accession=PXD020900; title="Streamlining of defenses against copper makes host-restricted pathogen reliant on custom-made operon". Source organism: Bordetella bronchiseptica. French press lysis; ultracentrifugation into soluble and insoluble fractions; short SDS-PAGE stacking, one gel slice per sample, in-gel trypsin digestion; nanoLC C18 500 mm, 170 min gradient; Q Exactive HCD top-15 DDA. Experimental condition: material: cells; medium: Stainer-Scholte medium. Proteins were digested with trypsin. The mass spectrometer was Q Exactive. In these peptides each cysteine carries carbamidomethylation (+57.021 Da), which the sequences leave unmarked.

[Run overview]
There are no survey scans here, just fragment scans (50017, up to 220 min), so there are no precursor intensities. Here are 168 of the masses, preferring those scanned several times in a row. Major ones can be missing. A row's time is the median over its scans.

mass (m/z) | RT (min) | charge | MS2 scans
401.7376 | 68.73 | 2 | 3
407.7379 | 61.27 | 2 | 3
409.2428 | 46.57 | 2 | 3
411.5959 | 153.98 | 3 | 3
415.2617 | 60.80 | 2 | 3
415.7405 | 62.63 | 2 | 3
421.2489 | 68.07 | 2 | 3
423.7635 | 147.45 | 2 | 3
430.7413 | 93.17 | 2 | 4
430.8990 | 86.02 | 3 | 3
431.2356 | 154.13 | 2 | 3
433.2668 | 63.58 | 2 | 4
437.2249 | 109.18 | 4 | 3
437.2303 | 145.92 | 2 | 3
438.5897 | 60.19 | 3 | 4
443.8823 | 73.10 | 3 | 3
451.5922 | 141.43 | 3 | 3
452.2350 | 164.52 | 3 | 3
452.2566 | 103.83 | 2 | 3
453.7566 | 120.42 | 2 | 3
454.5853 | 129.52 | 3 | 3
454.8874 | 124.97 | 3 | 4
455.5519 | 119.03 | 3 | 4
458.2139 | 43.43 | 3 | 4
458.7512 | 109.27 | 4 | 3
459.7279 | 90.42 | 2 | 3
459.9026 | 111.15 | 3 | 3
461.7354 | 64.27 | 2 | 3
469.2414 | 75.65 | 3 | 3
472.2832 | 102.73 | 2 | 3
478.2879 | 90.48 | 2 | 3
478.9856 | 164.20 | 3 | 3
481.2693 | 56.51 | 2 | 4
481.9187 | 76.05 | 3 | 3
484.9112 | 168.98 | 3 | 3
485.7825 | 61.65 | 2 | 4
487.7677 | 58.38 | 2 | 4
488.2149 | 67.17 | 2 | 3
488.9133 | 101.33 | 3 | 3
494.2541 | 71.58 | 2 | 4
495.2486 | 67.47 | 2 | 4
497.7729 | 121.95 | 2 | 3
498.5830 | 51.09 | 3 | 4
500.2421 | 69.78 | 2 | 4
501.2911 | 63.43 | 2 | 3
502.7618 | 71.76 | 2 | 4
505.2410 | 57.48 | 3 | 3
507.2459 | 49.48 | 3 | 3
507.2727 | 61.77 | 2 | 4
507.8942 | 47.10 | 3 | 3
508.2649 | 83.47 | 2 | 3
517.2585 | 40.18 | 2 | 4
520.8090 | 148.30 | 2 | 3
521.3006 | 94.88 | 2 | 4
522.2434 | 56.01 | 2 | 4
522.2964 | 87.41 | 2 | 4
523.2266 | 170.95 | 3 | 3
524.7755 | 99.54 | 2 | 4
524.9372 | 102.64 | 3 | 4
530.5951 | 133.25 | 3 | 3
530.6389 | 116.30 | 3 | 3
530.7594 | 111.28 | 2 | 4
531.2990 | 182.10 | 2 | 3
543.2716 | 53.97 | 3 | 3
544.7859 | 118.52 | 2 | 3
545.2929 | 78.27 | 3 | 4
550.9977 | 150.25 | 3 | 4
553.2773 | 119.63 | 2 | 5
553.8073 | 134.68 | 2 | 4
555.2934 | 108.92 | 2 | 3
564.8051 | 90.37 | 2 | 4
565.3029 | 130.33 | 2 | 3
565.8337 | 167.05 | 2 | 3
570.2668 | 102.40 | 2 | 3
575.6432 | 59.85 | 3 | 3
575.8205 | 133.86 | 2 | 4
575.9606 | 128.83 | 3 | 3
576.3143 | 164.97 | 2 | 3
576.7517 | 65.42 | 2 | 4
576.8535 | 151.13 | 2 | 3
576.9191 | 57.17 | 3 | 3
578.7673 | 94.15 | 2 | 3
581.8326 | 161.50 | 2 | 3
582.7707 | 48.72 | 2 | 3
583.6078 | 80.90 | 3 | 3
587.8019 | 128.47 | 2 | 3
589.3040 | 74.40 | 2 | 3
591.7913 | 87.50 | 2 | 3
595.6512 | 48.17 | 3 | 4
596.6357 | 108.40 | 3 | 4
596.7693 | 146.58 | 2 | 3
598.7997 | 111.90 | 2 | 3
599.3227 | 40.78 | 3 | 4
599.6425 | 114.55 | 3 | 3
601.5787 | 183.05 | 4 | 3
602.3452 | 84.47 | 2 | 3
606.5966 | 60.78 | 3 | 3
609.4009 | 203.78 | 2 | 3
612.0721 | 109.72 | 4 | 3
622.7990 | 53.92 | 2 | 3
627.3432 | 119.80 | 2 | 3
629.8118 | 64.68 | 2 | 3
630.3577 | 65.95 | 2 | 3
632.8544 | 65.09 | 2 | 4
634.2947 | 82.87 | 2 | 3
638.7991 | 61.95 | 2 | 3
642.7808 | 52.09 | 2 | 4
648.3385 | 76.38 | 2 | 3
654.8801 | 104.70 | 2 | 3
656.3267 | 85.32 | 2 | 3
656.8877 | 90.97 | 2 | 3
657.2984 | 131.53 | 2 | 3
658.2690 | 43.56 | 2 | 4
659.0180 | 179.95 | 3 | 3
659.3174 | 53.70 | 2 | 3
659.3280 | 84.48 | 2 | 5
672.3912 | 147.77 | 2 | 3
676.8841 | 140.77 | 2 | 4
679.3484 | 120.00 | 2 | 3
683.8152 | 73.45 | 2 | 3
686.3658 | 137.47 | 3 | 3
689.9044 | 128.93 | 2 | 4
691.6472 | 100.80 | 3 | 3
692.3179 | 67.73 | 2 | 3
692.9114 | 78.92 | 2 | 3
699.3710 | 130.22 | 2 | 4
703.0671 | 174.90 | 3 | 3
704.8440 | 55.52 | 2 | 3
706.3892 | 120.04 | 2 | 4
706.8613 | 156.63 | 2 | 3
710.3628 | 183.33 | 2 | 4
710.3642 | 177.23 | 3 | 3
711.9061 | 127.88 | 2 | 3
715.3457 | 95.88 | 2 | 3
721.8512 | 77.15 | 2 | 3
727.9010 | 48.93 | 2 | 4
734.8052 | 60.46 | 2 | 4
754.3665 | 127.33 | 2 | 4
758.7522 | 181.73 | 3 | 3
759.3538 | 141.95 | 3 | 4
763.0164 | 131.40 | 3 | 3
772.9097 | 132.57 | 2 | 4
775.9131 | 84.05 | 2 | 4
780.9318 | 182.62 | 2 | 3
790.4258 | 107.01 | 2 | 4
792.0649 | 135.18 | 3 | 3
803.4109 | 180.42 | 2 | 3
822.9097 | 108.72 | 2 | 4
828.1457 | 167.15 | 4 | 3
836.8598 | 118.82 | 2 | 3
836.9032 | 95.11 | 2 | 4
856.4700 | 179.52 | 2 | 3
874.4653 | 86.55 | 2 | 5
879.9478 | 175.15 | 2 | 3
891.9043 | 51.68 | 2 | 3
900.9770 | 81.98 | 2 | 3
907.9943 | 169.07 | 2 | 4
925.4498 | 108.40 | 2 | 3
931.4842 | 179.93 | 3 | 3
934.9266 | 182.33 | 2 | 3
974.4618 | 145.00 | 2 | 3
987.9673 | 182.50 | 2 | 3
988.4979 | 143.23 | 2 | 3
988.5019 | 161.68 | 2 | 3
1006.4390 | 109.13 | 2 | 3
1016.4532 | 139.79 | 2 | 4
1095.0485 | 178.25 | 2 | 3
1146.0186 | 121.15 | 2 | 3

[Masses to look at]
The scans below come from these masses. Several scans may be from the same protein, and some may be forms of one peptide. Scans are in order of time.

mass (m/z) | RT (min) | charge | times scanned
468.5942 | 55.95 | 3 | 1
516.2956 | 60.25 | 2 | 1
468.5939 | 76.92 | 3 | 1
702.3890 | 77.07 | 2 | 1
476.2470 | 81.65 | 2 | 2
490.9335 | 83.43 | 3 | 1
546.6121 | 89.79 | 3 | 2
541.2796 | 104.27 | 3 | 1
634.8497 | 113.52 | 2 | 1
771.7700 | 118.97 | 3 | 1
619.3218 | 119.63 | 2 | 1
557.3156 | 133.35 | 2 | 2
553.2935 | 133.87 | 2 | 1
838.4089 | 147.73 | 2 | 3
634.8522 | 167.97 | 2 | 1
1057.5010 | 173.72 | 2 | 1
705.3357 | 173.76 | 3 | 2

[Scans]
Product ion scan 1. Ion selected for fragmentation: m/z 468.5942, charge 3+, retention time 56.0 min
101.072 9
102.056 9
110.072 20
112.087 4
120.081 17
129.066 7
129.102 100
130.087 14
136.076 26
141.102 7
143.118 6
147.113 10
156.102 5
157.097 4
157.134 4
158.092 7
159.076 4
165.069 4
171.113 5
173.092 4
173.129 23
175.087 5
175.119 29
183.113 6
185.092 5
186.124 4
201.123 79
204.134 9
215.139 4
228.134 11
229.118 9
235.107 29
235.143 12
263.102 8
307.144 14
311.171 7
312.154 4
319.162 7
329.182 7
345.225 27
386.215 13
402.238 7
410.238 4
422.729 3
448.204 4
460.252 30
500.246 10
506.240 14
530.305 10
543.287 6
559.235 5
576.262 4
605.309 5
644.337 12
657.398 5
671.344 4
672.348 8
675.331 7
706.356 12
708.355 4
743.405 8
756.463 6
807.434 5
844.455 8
Possible identities: {"KYGIVASQPVDAR": "55%"}
Protein: UTP--glucose-1-phosphate uridylyltransferase (galU_2, A0ABR4RAU0), if the peptide is right
Identified fragments:
imm(Q) 101.072
imm(R-NH3) 112.087
imm(Y) 136.076
y(1)-NH3+ 158.092
y(1)+ 175.119
y(4)+ 460.252

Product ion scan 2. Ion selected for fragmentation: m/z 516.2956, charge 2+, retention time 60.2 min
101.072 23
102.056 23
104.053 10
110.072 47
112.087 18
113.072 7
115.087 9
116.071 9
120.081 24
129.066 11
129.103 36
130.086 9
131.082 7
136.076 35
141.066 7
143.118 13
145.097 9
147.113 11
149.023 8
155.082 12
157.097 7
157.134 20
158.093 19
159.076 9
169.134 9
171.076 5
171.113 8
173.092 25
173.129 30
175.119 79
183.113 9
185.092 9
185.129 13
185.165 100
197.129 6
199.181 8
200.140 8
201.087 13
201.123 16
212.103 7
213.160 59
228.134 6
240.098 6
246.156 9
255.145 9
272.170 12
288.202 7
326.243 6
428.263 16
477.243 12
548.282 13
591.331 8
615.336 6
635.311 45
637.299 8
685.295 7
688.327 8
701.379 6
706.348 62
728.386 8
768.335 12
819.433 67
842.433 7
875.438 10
Possible identities: {"VIIASATSNR": "99%"}
Protein: Ribosomal silencing factor RsfS (rsfS, A0ABR4RDS7)
Identified fragments:
imm(R-NH3) 112.087
internal-AS-CO 131.082
internal-AS-H2O 141.066
internal-AT-CO 145.097
internal-AT-H2O 155.082
internal-IA-CO 157.134
y(1)-NH3+ 158.093
internal-AS 159.076
internal-AT 173.092
y(1)+ 175.119
internal-IA 185.129
a(2)+ 185.165
b(2)+ 213.160
b(3)+ 326.243
y(4)+ 477.243
y(5)+ 548.282
y(6)+ 635.311
y(7)+ 706.348
y(8)+ 819.433

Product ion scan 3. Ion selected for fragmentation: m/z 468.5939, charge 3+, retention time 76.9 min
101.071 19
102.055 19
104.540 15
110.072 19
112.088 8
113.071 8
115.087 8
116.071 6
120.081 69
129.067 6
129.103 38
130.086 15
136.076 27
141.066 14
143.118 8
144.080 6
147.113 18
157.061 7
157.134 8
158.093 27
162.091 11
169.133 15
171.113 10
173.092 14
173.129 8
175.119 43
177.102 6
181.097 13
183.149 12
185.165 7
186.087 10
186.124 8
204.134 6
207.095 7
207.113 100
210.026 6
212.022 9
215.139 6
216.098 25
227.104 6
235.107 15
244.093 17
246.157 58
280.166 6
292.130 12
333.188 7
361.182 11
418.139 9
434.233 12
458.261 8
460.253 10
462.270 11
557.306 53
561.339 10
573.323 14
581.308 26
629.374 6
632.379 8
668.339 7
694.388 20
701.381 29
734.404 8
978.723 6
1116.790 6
Possible identities: {"KYGIVASQPVDAR": "99%"}
Protein: UTP--glucose-1-phosphate uridylyltransferase (galU_2, A0ABR4RAU0)
Identified fragments:
imm(Q) 101.071
imm(R-NH3) 112.088
imm(Y) 136.076
y(1)-NH3+ 158.093
y(1)+ 175.119
y(3)++ 181.097
y(2)+ 246.157
y(3)+ 361.182
y(4)+ 460.253
b(4)+ 462.270
y(5)+ 557.306
b(5)+ 561.339
b(6)+ 632.379
y(6)-NH3+ 668.339

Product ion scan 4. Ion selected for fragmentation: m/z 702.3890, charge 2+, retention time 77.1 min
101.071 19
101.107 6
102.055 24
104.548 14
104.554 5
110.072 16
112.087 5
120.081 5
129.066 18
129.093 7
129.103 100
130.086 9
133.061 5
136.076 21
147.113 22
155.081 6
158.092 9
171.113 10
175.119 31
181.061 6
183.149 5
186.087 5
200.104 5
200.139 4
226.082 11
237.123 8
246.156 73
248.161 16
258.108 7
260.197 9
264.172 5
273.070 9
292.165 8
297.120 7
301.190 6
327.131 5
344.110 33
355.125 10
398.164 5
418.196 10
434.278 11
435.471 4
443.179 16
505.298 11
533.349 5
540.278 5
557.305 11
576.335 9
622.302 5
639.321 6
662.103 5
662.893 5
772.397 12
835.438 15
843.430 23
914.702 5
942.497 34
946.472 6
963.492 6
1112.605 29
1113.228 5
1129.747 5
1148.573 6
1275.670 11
Same neutral mass as scan 3, at another charge and at about the same time. Recurring here: scan 3's y(1)+, y(2)+ and y(5)+.
Possible identities: {"KYGIVASQPVDAR": "99%"}
Protein: UTP--glucose-1-phosphate uridylyltransferase (galU_2, A0ABR4RAU0)
Identified fragments:
imm(Q) 101.071
a(1)+ 101.107
imm(R-NH3) 112.087
imm(Y) 136.076
y(1)-NH3+ 158.092
y(1)+ 175.119
y(2)+ 246.156
a(2)+ 264.172
b(2)+ 292.165
y(5)-NH3+ 540.278
y(5)+ 557.305
y(7)+ 772.397
y(8)+ 843.430
y(9)+ 942.497
y(11)+ 1112.605
y(12)+ 1275.670
Apparently also in the isolation window: GAENAQCVAGSITK (2+, m/z 703.34): b(2)+ 129.066, y(1)+ 147.113, y(2)+ 248.161, b(3)+ 258.108, y(5)+ 505.298, y(6)+ 576.335, y(8)+ 835.438, y(9)+ 963.492, y(11)+ 1148.573

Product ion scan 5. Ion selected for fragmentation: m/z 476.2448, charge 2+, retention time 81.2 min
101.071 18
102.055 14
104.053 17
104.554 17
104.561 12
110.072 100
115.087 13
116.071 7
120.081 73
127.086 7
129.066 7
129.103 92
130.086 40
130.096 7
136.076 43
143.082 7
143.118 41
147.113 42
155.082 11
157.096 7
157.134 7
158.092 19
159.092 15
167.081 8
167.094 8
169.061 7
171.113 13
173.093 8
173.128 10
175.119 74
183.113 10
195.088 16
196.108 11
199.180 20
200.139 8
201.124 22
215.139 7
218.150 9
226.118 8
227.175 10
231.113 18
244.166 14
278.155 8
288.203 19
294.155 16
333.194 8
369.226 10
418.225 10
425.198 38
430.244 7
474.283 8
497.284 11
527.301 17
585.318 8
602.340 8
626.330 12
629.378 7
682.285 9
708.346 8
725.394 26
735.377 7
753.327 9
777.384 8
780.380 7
Possible identities: {"HGVMPPWK": "90%"}
Protein: Cbb3-type cytochrome c oxidase subunit (ccoP, A0ABR4R8R0)
Identified fragments:
imm(M) 104.053
imm(H) 110.072
y(1)-H2O+ 129.103
y(1)-NH3+ 130.086
y(1)+ 147.113
imm(W) 159.092
a(2)+ 167.094
b(2)+ 195.088
b(3)+ 294.155
y(2)+ 333.194
b(4)+ 425.198
y(3)+ 430.244
y(4)+ 527.301
Apparently also in the isolation window: ILVEQPPR (2+, m/z 476.29): y(1)+ 175.119, b(2)+ 227.175, y(3)+ 369.226, y(4)+ 497.284, y(5)+ 626.330, y(6)+ 725.394

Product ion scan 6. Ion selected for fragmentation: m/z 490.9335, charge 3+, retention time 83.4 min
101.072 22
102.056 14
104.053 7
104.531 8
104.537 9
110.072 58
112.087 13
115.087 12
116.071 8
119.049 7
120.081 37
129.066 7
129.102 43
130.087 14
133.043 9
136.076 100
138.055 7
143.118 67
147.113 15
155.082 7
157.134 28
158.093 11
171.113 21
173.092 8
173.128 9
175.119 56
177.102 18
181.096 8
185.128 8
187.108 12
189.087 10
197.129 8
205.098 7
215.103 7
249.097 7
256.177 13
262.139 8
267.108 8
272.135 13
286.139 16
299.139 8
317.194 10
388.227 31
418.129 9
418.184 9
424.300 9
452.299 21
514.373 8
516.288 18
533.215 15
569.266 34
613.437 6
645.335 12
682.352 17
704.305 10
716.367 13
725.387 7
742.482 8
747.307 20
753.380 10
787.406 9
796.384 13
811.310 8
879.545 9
Possible identities: {"YYQHHEVLLIR": "80%"}
Identified fragments:
imm(Q) 101.072
imm(E) 102.056
imm(H) 110.072
imm(R-NH3) 112.087
imm(Y) 136.076
y(1)-NH3+ 158.093
y(1)+ 175.119
a(2)+ 299.139
y(4)+ 514.373
y(5)+ 613.437
y(6)+ 742.482
y(7)+ 879.545
Apparently also in the isolation window: RDPAELAAEQAAAR (3+, m/z 490.25): b(2)+ 272.135, y(3)+ 317.194, y(5)+ 516.288, b(5)+ 569.266, y(6)+ 645.335, b(6)+ 682.352, y(7)+ 716.367, y(8)+ 787.406

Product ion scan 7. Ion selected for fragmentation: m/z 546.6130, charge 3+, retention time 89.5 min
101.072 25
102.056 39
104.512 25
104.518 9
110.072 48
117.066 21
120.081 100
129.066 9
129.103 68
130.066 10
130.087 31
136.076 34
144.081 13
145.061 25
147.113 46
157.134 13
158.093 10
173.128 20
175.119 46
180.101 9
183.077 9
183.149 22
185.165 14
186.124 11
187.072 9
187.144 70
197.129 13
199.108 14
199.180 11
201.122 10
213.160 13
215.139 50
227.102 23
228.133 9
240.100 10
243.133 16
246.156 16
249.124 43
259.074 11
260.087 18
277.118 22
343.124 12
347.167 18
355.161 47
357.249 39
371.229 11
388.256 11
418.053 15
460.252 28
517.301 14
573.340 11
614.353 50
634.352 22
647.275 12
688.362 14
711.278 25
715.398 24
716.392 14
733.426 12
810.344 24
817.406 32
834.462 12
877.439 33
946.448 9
Possible identities: {"M[Oxidation]PAHEEVLTPEQIK": "99%"}
Protein: Cbb3-type cytochrome c oxidase subunit (ccoP, A0ABR4R8R0)
Identified fragments:
imm(Q) 101.072
imm(E) 102.056
imm(H) 110.072
y(1)-H2O+ 129.103
y(1)-NH3+ 130.087
y(1)+ 147.113
b(4)++ 227.102
internal-PEQ 355.161
y(3)-NH3+ 371.229
y(3)+ 388.256
y(4)+ 517.301
y(5)+ 614.353
b(6)-CH4SO+ 647.275
y(12)-H2O++ 688.362
b(6)+ 711.278
y(6)+ 715.398
b(7)+ 810.344
Apparently also in the isolation window: SGDTVYNPIK (2+, m/z 547.28): b(2)+ 145.061, b(3)+ 260.087, y(3)+ 357.249, y(5)+ 634.352, y(6)+ 733.426

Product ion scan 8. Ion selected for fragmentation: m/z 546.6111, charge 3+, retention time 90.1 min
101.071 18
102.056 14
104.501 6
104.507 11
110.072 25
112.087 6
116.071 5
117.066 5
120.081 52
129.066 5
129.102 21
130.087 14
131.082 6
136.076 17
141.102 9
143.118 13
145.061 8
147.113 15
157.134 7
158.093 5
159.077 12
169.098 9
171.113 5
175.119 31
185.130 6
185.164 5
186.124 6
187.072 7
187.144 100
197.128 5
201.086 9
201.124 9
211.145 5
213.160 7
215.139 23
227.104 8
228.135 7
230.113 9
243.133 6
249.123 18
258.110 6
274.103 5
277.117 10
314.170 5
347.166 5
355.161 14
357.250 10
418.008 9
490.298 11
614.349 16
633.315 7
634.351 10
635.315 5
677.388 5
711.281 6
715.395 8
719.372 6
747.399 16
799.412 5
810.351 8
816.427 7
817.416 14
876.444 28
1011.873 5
Same precursor as scan 7. The peaks in common include that scan's b(4)++, b(6)+, b(7)+, y(1)+, y(5)+ and y(6)+.
Possible identities: {"M[Oxidation]PAHEEVLTPEQIK": "90%"}
Protein: Cbb3-type cytochrome c oxidase subunit (ccoP, A0ABR4R8R0)
Identified fragments:
imm(Q) 101.071
imm(E) 102.056
imm(H) 110.072
y(1)-H2O+ 129.102
y(1)-NH3+ 130.087
y(1)+ 147.113
b(4)++ 227.104
y(5)+ 614.349
b(6)+ 711.281
y(6)+ 715.395
b(7)+ 810.351

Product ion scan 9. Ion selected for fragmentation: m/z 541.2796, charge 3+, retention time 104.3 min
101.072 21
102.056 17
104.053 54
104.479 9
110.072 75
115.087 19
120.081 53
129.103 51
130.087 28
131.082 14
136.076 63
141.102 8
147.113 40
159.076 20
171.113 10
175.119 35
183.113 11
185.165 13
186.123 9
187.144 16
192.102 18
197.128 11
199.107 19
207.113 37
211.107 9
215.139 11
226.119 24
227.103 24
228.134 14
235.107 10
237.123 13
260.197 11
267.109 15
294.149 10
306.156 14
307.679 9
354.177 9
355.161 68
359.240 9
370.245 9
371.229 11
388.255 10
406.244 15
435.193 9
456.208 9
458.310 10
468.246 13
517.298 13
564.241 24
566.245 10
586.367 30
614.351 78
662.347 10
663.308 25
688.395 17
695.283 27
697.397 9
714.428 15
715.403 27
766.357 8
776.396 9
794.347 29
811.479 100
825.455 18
Compared with scan 8, this peptide measures about 15.99 Da lighter. Shared peaks include scan 8's y(1)+, y(5)+ and y(6)+. Moved by the same mass: that scan's b(6)+ to 695.283, b(7)+ to 794.347.
Possible identities: {"MPAHEEVLTPEQIK": "99%"}
Protein: Cbb3-type cytochrome c oxidase subunit (ccoP, A0ABR4R8R0)
Identified fragments:
imm(Q) 101.072
imm(E) 102.056
imm(M) 104.053
imm(H) 110.072
y(1)-H2O+ 129.103
y(1)-NH3+ 130.087
y(1)+ 147.113
y(2)+ 260.197
internal-PAH 306.156
y(5)++ 307.679
internal-PEQ 355.161
y(3)-H2O+ 370.245
y(3)-NH3+ 371.229
y(3)+ 388.255
internal-TPEQ 456.208
internal-PEQI 468.246
y(4)+ 517.298
internal-PAHEE 564.241
b(5)+ 566.245
y(5)+ 614.351
internal-PAHEEV 663.308
b(6)+ 695.283
y(6)+ 715.403
a(7)+ 766.357
b(7)+ 794.347

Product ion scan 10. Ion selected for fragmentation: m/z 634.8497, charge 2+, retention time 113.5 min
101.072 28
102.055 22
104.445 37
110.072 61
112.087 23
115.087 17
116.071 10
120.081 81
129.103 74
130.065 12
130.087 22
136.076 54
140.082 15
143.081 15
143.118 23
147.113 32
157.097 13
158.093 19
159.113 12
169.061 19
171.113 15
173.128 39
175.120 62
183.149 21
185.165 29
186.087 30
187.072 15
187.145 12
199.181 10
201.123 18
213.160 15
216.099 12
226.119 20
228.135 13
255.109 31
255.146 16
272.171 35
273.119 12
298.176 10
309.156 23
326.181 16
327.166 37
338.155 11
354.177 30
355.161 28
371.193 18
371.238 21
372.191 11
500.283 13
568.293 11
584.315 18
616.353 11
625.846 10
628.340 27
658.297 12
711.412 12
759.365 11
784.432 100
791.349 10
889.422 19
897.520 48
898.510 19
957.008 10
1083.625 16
Possible identities: {"QGSVLGVQEVPR": "99%"}
Protein: UTP--glucose-1-phosphate uridylyltransferase (galU_2, A0ABR4RAU0)
Identified fragments:
a(1)+ 101.072
imm(E) 102.055
imm(R-NH3) 112.087
a(2)+ 158.093
b(2)-NH3+ 169.061
y(1)+ 175.120
b(2)+ 186.087
b(3)-H2O+ 255.109
y(2)-NH3+ 255.146
y(2)+ 272.171
b(3)+ 273.119
b(4)-H2O+ 354.177
b(4)-NH3+ 355.161
y(3)+ 371.238
b(4)+ 372.191
y(4)+ 500.283
precursor-H2O++ 625.846
y(5)+ 628.340
y(7)+ 784.432
y(8)+ 897.520
y(10)+ 1083.625

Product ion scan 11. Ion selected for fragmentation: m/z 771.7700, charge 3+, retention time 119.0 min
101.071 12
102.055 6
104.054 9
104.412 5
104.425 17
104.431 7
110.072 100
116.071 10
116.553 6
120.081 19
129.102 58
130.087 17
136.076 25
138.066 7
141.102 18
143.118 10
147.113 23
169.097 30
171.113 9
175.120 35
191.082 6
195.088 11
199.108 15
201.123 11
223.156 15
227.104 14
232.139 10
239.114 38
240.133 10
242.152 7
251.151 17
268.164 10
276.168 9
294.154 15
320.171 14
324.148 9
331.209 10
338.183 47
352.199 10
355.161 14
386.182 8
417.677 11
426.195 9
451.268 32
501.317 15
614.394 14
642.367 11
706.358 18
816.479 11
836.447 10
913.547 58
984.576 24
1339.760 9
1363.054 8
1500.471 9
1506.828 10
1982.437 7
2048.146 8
Possible identities: {"VTHIVEKPAPEQAPTTLAVVGR": "99%"}
Protein: UTP--glucose-1-phosphate uridylyltransferase (galU_2, A0ABR4RAU0)
Identified fragments:
imm(Q) 101.071
imm(E) 102.055
imm(H) 110.072
y(1)+ 175.120
b(2)+ 201.123
y(2)+ 232.139
b(3)-H2O+ 320.171
y(3)+ 331.209
b(3)+ 338.183
internal-THI 352.199
internal-PEQ 355.161
internal-APEQ 426.195
b(4)+ 451.268
y(5)+ 501.317
y(6)+ 614.394
y(8)+ 816.479
y(9)+ 913.547
y(10)+ 984.576
y(15)+ 1506.828

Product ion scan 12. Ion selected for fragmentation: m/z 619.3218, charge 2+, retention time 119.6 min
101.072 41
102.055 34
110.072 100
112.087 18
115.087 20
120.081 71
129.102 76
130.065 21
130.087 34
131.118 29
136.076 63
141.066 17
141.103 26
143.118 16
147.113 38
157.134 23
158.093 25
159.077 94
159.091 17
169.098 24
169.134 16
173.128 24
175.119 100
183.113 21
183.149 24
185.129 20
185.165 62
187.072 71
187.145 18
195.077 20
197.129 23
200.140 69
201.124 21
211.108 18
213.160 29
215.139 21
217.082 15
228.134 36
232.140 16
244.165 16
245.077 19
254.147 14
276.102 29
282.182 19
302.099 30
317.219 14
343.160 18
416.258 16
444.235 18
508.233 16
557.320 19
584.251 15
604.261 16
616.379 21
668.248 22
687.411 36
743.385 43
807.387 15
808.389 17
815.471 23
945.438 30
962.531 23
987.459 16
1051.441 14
Possible identities: {"AGM[Oxidation]FQATVALGR": "99%"}
Protein: UTP--glucose-1-phosphate uridylyltransferase (galU_2, A0ABR4RAU0)
Identified fragments:
a(2)+ 101.072
imm(R-NH3) 112.087
imm(F) 120.081
y(1)-NH3+ 158.093
y(1)+ 175.119
y(2)+ 232.140
b(3)+ 276.102
y(4)+ 416.258
b(6)-H2O+ 604.261
y(6)+ 616.379
y(7)+ 687.411
y(8)+ 815.471
y(9)+ 962.531

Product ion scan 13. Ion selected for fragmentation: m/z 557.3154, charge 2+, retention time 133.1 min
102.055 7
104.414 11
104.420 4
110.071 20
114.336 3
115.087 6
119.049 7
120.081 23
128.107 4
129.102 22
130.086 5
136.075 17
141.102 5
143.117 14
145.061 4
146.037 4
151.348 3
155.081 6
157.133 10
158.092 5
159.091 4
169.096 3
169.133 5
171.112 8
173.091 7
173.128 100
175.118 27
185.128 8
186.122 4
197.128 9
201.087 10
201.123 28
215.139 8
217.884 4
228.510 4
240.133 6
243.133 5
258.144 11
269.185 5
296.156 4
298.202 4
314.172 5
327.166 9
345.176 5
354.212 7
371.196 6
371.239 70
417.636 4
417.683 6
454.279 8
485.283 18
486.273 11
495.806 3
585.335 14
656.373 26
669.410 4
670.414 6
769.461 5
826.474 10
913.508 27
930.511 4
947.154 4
Possible identities: {"SLSGLAVDPVR": "99%"}
Protein: Cbb3-type cytochrome c oxidase subunit (ccoP, A0ABR4R8R0)
Identified fragments:
internal-GL-CO 143.117
internal-SG 145.061
internal-LA-CO 157.133
y(1)-NH3+ 158.092
internal-PV-CO 169.133
internal-GL 171.112
a(2)+ 173.128
y(1)+ 175.118
internal-LA 185.128
internal-PV 197.128
b(2)+ 201.123
internal-LSG-H2O 240.133
internal-LSG 258.144
b(4)-H2O+ 327.166
b(4)+ 345.176
y(3)-NH3+ 354.212
y(3)+ 371.239
y(4)+ 486.273
y(5)+ 585.335
y(6)+ 656.373
y(7)+ 769.461
y(8)+ 826.474
y(9)+ 913.508

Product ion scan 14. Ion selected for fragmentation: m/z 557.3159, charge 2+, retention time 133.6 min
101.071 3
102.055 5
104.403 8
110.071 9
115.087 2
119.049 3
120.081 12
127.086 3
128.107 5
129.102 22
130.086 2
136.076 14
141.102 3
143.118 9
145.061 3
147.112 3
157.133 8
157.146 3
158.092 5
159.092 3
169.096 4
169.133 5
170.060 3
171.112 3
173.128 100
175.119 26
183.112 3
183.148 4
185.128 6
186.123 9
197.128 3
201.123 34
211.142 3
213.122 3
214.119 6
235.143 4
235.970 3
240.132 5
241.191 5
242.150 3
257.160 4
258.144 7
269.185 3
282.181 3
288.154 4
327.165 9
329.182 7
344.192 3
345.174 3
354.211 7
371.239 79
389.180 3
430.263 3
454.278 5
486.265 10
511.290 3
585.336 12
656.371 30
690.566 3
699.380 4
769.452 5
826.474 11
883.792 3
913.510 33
The same precursor as scan 13. Recurring here: scan 13's y(1)+, y(3)+, y(4)+, y(5)+, y(6)+, y(7)+, y(8)+ and y(9)+.
Possible identities: {"SLSGLAVDPVR": "99%"}
Protein: Cbb3-type cytochrome c oxidase subunit (ccoP, A0ABR4R8R0)
Identified fragments:
internal-GL-CO 143.118
internal-SG 145.061
internal-LA-CO 157.133
y(1)-NH3+ 158.092
internal-PV-CO 169.133
internal-GL 171.112
a(2)+ 173.128
y(1)+ 175.119
b(2)-H2O+ 183.112
internal-LA 185.128
internal-PV 197.128
b(2)+ 201.123
internal-LSG-H2O 240.132
internal-GLA 242.150
y(2)-NH3+ 257.160
internal-LSG 258.144
b(3)+ 288.154
b(4)-H2O+ 327.165
internal-SGLA 329.182
b(4)+ 345.174
y(3)-NH3+ 354.211
y(3)+ 371.239
y(4)+ 486.265
b(6)-H2O+ 511.290
y(5)+ 585.336
y(6)+ 656.371
y(7)+ 769.452
y(8)+ 826.474
y(9)+ 913.510

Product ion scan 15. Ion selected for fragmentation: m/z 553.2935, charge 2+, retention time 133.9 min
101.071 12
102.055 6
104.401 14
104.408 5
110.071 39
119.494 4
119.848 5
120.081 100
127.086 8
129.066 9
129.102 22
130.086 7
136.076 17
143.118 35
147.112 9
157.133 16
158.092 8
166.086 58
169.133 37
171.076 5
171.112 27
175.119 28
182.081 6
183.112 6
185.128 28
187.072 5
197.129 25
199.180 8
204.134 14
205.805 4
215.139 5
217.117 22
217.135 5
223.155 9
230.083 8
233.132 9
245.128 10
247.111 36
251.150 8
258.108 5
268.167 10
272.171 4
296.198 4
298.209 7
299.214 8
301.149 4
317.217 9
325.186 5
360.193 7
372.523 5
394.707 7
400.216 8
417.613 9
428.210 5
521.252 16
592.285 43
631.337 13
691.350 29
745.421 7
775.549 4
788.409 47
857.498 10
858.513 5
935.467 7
Possible identities: {"AVFPVAGMGTR": "99%"}
Protein: UTP--glucose-1-phosphate uridylyltransferase (galU_2, A0ABR4RAU0)
Identified fragments:
imm(F) 120.081
a(2)+ 143.118
y(1)-NH3+ 158.092
b(2)+ 171.112
y(1)+ 175.119
internal-PVAG 325.186
y(8)++ 394.707
y(5)+ 521.252
y(6)+ 592.285
y(7)+ 691.350
y(8)+ 788.409
y(9)+ 935.467

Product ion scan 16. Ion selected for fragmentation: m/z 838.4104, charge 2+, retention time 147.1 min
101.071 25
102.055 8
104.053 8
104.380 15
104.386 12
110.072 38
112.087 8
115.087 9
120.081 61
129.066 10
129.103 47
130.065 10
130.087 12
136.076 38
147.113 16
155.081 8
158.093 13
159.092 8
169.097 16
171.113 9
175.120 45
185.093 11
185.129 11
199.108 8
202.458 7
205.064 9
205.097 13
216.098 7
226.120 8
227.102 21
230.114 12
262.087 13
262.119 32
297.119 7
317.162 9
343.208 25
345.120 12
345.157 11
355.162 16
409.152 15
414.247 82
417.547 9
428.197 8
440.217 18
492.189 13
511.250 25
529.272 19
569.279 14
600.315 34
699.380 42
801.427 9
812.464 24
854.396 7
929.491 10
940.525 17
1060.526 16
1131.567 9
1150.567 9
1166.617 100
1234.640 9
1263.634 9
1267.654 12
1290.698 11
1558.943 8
Possible identities: {"FGGM[Oxidation]TPEQLVADAPAR": "99%"}
Protein: Cbb3-type cytochrome c oxidase subunit (ccoP, A0ABR4R8R0)
Identified fragments:
imm(Q) 101.071
imm(E) 102.055
imm(M) 104.053
imm(R-NH3) 112.087
imm(F) 120.081
y(1)-NH3+ 158.093
internal-AP 169.097
internal-VA 171.113
y(1)+ 175.120
internal-TP 199.108
internal-GM[Oxidation] 205.064
b(2)+ 205.097
internal-PE 227.102
internal-GGM[Oxidation] 262.087
b(3)+ 262.119
y(3)+ 343.208
b(4)-CH4SO+ 345.157
internal-PEQ 355.162
b(4)+ 409.152
y(4)+ 414.247
b(5)-H2O+ 492.189
y(5)+ 529.272
y(6)+ 600.315
y(7)+ 699.380
y(8)+ 812.464
y(9)+ 940.525
y(11)+ 1166.617
y(12)+ 1267.654

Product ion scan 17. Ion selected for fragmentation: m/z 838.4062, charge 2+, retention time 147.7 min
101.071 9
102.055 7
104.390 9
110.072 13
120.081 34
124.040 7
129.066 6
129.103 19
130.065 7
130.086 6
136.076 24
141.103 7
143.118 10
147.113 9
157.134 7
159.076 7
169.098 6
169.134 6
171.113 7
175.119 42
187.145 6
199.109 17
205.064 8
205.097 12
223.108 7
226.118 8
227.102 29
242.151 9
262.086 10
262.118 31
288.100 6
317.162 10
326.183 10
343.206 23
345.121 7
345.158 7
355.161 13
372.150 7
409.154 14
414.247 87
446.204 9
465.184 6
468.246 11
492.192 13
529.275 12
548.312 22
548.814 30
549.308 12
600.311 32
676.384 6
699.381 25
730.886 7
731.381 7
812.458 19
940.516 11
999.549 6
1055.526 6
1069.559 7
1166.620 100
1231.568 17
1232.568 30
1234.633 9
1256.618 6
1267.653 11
Same precursor as scan 16. The peaks in common include that scan's y(4)+, y(5)+, y(6)+, y(7)+, y(8)+, y(9)+, y(11)+ and y(12)+.
Possible identities: {"FGGM[Oxidation]TPEQLVADAPAR": "99%"}
Protein: Cbb3-type cytochrome c oxidase subunit (ccoP, A0ABR4R8R0)
Identified fragments:
imm(Q) 101.071
imm(E) 102.055
imm(F) 120.081
internal-AP-CO 141.103
internal-VA-CO 143.118
internal-AP 169.098
internal-VA 171.113
y(1)+ 175.119
internal-TP 199.109
internal-GM[Oxidation] 205.064
b(2)+ 205.097
internal-PE 227.102
internal-QL 242.151
internal-GGM[Oxidation] 262.086
b(3)+ 262.118
y(3)-NH3+ 326.183
y(3)+ 343.206
b(4)-CH4SO+ 345.158
internal-PEQ 355.161
b(4)+ 409.154
y(4)+ 414.247
b(5)-CH4SO+ 446.204
internal-PEQL 468.246
b(5)-H2O+ 492.192
y(5)+ 529.275
y(6)+ 600.311
y(7)+ 699.381
y(8)+ 812.458
y(9)+ 940.516
y(10)+ 1069.559
y(11)+ 1166.620
y(12)+ 1267.653

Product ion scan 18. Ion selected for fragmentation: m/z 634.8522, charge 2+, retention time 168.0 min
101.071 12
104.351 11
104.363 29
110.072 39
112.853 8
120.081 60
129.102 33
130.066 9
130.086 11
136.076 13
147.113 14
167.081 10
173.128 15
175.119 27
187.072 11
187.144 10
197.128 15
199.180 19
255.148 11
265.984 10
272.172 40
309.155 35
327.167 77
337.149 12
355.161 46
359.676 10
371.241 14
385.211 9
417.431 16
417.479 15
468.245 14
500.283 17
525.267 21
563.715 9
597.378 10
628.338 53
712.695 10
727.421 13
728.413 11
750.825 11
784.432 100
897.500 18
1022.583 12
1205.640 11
The same precursor as scan 10, but 54 min later. Shared peaks include scan 10's y(1)+, y(2)+, y(3)+, y(4)+, y(5)+ and y(7)+.
Possible identities: {"QGSVLGVQEVPR": "99%"}
Protein: UTP--glucose-1-phosphate uridylyltransferase (galU_2, A0ABR4RAU0)
Identified fragments:
a(1)+ 101.071
y(1)+ 175.119
internal-VP 197.128
y(2)-NH3+ 255.148
y(2)+ 272.172
b(4)-NH3+ 355.161
y(3)+ 371.241
b(5)-NH3+ 468.245
y(4)+ 500.283
b(6)-NH3+ 525.267
y(5)+ 628.338
y(7)+ 784.432

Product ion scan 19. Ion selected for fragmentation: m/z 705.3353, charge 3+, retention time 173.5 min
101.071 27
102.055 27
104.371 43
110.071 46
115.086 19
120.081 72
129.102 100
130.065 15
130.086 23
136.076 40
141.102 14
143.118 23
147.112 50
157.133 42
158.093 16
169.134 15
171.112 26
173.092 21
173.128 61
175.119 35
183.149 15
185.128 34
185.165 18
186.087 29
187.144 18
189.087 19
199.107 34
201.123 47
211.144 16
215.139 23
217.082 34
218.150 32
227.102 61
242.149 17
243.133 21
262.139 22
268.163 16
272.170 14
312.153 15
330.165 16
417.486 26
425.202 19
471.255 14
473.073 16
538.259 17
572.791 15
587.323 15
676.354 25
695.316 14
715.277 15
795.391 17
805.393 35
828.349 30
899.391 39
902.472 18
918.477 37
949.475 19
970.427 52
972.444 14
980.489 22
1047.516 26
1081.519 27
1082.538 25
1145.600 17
Possible identities: {"AIEDHFDAAPELETDLEAK": "99%"}
Protein: UTP--glucose-1-phosphate uridylyltransferase (galU_2, A0ABR4RAU0)
Identified fragments:
imm(E) 102.055
imm(H) 110.071
imm(F) 120.081
y(1)-H2O+ 129.102
y(1)-NH3+ 130.086
y(1)+ 147.112
a(2)+ 157.133
b(2)+ 185.128
y(2)-NH3+ 201.123
y(2)+ 218.150
y(3)-NH3+ 330.165
y(10)++ 572.791
y(6)+ 676.354
b(6)-H2O+ 695.316
y(7)+ 805.393
b(7)+ 828.349
b(8)+ 899.391
y(8)+ 918.477
b(9)+ 970.427
y(9)+ 1047.516

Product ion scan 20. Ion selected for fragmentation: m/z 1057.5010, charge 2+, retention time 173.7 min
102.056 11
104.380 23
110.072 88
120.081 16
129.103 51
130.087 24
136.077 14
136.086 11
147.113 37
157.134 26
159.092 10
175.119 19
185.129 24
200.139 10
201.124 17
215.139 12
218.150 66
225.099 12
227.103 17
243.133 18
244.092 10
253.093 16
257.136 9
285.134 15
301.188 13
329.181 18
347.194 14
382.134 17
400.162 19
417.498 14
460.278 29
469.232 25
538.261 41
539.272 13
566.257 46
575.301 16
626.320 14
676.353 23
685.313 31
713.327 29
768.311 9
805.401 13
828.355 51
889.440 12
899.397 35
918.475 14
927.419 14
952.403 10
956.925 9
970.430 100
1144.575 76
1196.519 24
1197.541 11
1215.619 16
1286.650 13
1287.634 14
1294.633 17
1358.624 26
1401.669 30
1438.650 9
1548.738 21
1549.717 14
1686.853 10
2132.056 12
Same neutral mass as scan 19, at another charge and at about the same time. Recurring here: scan 19's b(7)+, b(8)+, b(9)+, y(1)+, y(2)+, y(6)+, y(7)+ and y(8)+.
Possible identities: {"AIEDHFDAAPELETDLEAK": "99%"}
Protein: UTP--glucose-1-phosphate uridylyltransferase (galU_2, A0ABR4RAU0)
Identified fragments:
imm(E) 102.056
imm(H) 110.072
imm(F) 120.081
y(1)-H2O+ 129.103
y(1)-NH3+ 130.087
y(1)+ 147.113
a(2)+ 157.134
b(2)+ 185.129
y(2)-H2O+ 200.139
y(2)-NH3+ 201.124
internal-IE-CO 215.139
y(2)+ 218.150
internal-DH-CO 225.099
internal-PE 227.103
internal-IE 243.133
internal-DH 253.093
internal-HF 285.134
y(3)-H2O+ 329.181
y(3)+ 347.194
internal-EDH 382.134
internal-DHF 400.162
y(4)+ 460.278
internal-PELE 469.232
a(5)+ 538.261
b(5)+ 566.257
y(5)+ 575.301
y(6)+ 676.353
b(6)+ 713.327
y(7)+ 805.401
b(7)+ 828.355
b(8)+ 899.397
y(8)+ 918.475
y(17)-NH3++ 956.925
b(9)+ 970.430
y(10)+ 1144.575
b(11)+ 1196.519
y(11)+ 1215.619
y(12)+ 1286.650
y(13)+ 1401.669
b(13)+ 1438.650
y(14)+ 1548.738

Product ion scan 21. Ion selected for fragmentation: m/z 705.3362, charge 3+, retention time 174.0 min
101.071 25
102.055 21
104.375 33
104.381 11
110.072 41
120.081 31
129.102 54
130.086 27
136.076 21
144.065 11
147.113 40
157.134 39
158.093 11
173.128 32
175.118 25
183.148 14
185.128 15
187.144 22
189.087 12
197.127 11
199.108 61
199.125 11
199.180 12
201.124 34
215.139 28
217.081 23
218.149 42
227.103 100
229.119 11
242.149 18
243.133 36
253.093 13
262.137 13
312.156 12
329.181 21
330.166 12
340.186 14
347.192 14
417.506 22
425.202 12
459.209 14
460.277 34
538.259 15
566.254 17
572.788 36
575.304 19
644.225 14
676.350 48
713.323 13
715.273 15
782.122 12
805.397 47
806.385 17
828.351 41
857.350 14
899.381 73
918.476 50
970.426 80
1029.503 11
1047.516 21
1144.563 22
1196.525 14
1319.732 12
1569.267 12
Same neutral mass as scan 20, in a different charge state and at about the same time. The peaks in common include scan 20's y(2)+, y(3)+, y(4)+, y(5)+, y(6)+, y(7)+, y(8)+ and y(10)+.
Possible identities: {"AIEDHFDAAPELETDLEAK": "99%"}
Protein: UTP--glucose-1-phosphate uridylyltransferase (galU_2, A0ABR4RAU0)
Identified fragments:
imm(E) 102.055
imm(H) 110.072
imm(F) 120.081
y(1)-H2O+ 129.102
y(1)-NH3+ 130.086
y(1)+ 147.113
a(2)+ 157.134
b(2)+ 185.128
internal-TD-CO 189.087
internal-PE-CO 199.108
y(2)-NH3+ 201.124
internal-IE-CO 215.139
internal-TD 217.081
y(2)+ 218.149
internal-PE 227.103
internal-DL 229.119
internal-IE 243.133
internal-DH 253.093
y(3)-H2O+ 329.181
y(3)-NH3+ 330.166
internal-PEL 340.186
y(3)+ 347.192
internal-LETD 459.209
y(4)+ 460.277
a(5)+ 538.259
b(5)+ 566.254
y(10)++ 572.788
y(5)+ 575.304
y(6)+ 676.350
b(6)+ 713.323
y(7)+ 805.397
b(7)+ 828.351
b(8)+ 899.381
y(8)+ 918.476
b(9)+ 970.426
y(9)-H2O+ 1029.503
y(9)+ 1047.516
y(10)+ 1144.563
b(11)+ 1196.525

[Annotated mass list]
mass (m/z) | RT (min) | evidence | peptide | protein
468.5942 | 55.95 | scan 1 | KYGIVASQPVDAR (uncertain) | UTP--glucose-1-phosphate uridylyltransferase (A0ABR4RAU0), if the peptide is right
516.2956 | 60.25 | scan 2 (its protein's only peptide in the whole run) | VIIASATSNR | rsfS (rests on one peptide)
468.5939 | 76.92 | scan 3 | KYGIVASQPVDAR | UTP--glucose-1-phosphate uridylyltransferase (A0ABR4RAU0)
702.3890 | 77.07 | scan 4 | KYGIVASQPVDAR | UTP--glucose-1-phosphate uridylyltransferase (A0ABR4RAU0)
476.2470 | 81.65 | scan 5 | HGVMPPWK | ccoP
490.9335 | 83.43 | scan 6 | YYQHHEVLLIR (uncertain) | -
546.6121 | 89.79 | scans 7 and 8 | M[Oxidation]PAHEEVLTPEQIK | ccoP
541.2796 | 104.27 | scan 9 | MPAHEEVLTPEQIK | ccoP
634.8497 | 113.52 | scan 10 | QGSVLGVQEVPR | UTP--glucose-1-phosphate uridylyltransferase (A0ABR4RAU0)
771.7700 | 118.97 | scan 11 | VTHIVEKPAPEQAPTTLAVVGR | UTP--glucose-1-phosphate uridylyltransferase (A0ABR4RAU0)
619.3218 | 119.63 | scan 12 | AGM[Oxidation]FQATVALGR | UTP--glucose-1-phosphate uridylyltransferase (A0ABR4RAU0)
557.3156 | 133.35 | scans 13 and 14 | SLSGLAVDPVR | ccoP
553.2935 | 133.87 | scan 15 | AVFPVAGMGTR | UTP--glucose-1-phosphate uridylyltransferase (A0ABR4RAU0)
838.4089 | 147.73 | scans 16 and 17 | FGGM[Oxidation]TPEQLVADAPAR | ccoP
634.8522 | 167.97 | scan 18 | QGSVLGVQEVPR | UTP--glucose-1-phosphate uridylyltransferase (A0ABR4RAU0)
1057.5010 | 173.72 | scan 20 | AIEDHFDAAPELETDLEAK | UTP--glucose-1-phosphate uridylyltransferase (A0ABR4RAU0)
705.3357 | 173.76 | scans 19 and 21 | AIEDHFDAAPELETDLEAK | UTP--glucose-1-phosphate uridylyltransferase (A0ABR4RAU0)

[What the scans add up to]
- Scans 3, 4, 10, 11, 12, 15, 18, 19, 20 and 21: 6 peptides of UTP--glucose-1-phosphate uridylyltransferase (galU_2, A0ABR4RAU0). These scans cover residues 7-17, 63-81, 154-165, 170-182, 186-207 and 260-271 of its 279 residues. Scan 1 may belong here too.
- Scans 5, 7, 8, 9, 13, 14, 16 and 17: 4 peptides of Cbb3-type cytochrome c oxidase subunit (ccoP, A0ABR4R8R0). These scans cover residues 120-135, 186-193, 210-220 and 277-290 of its 312 residues.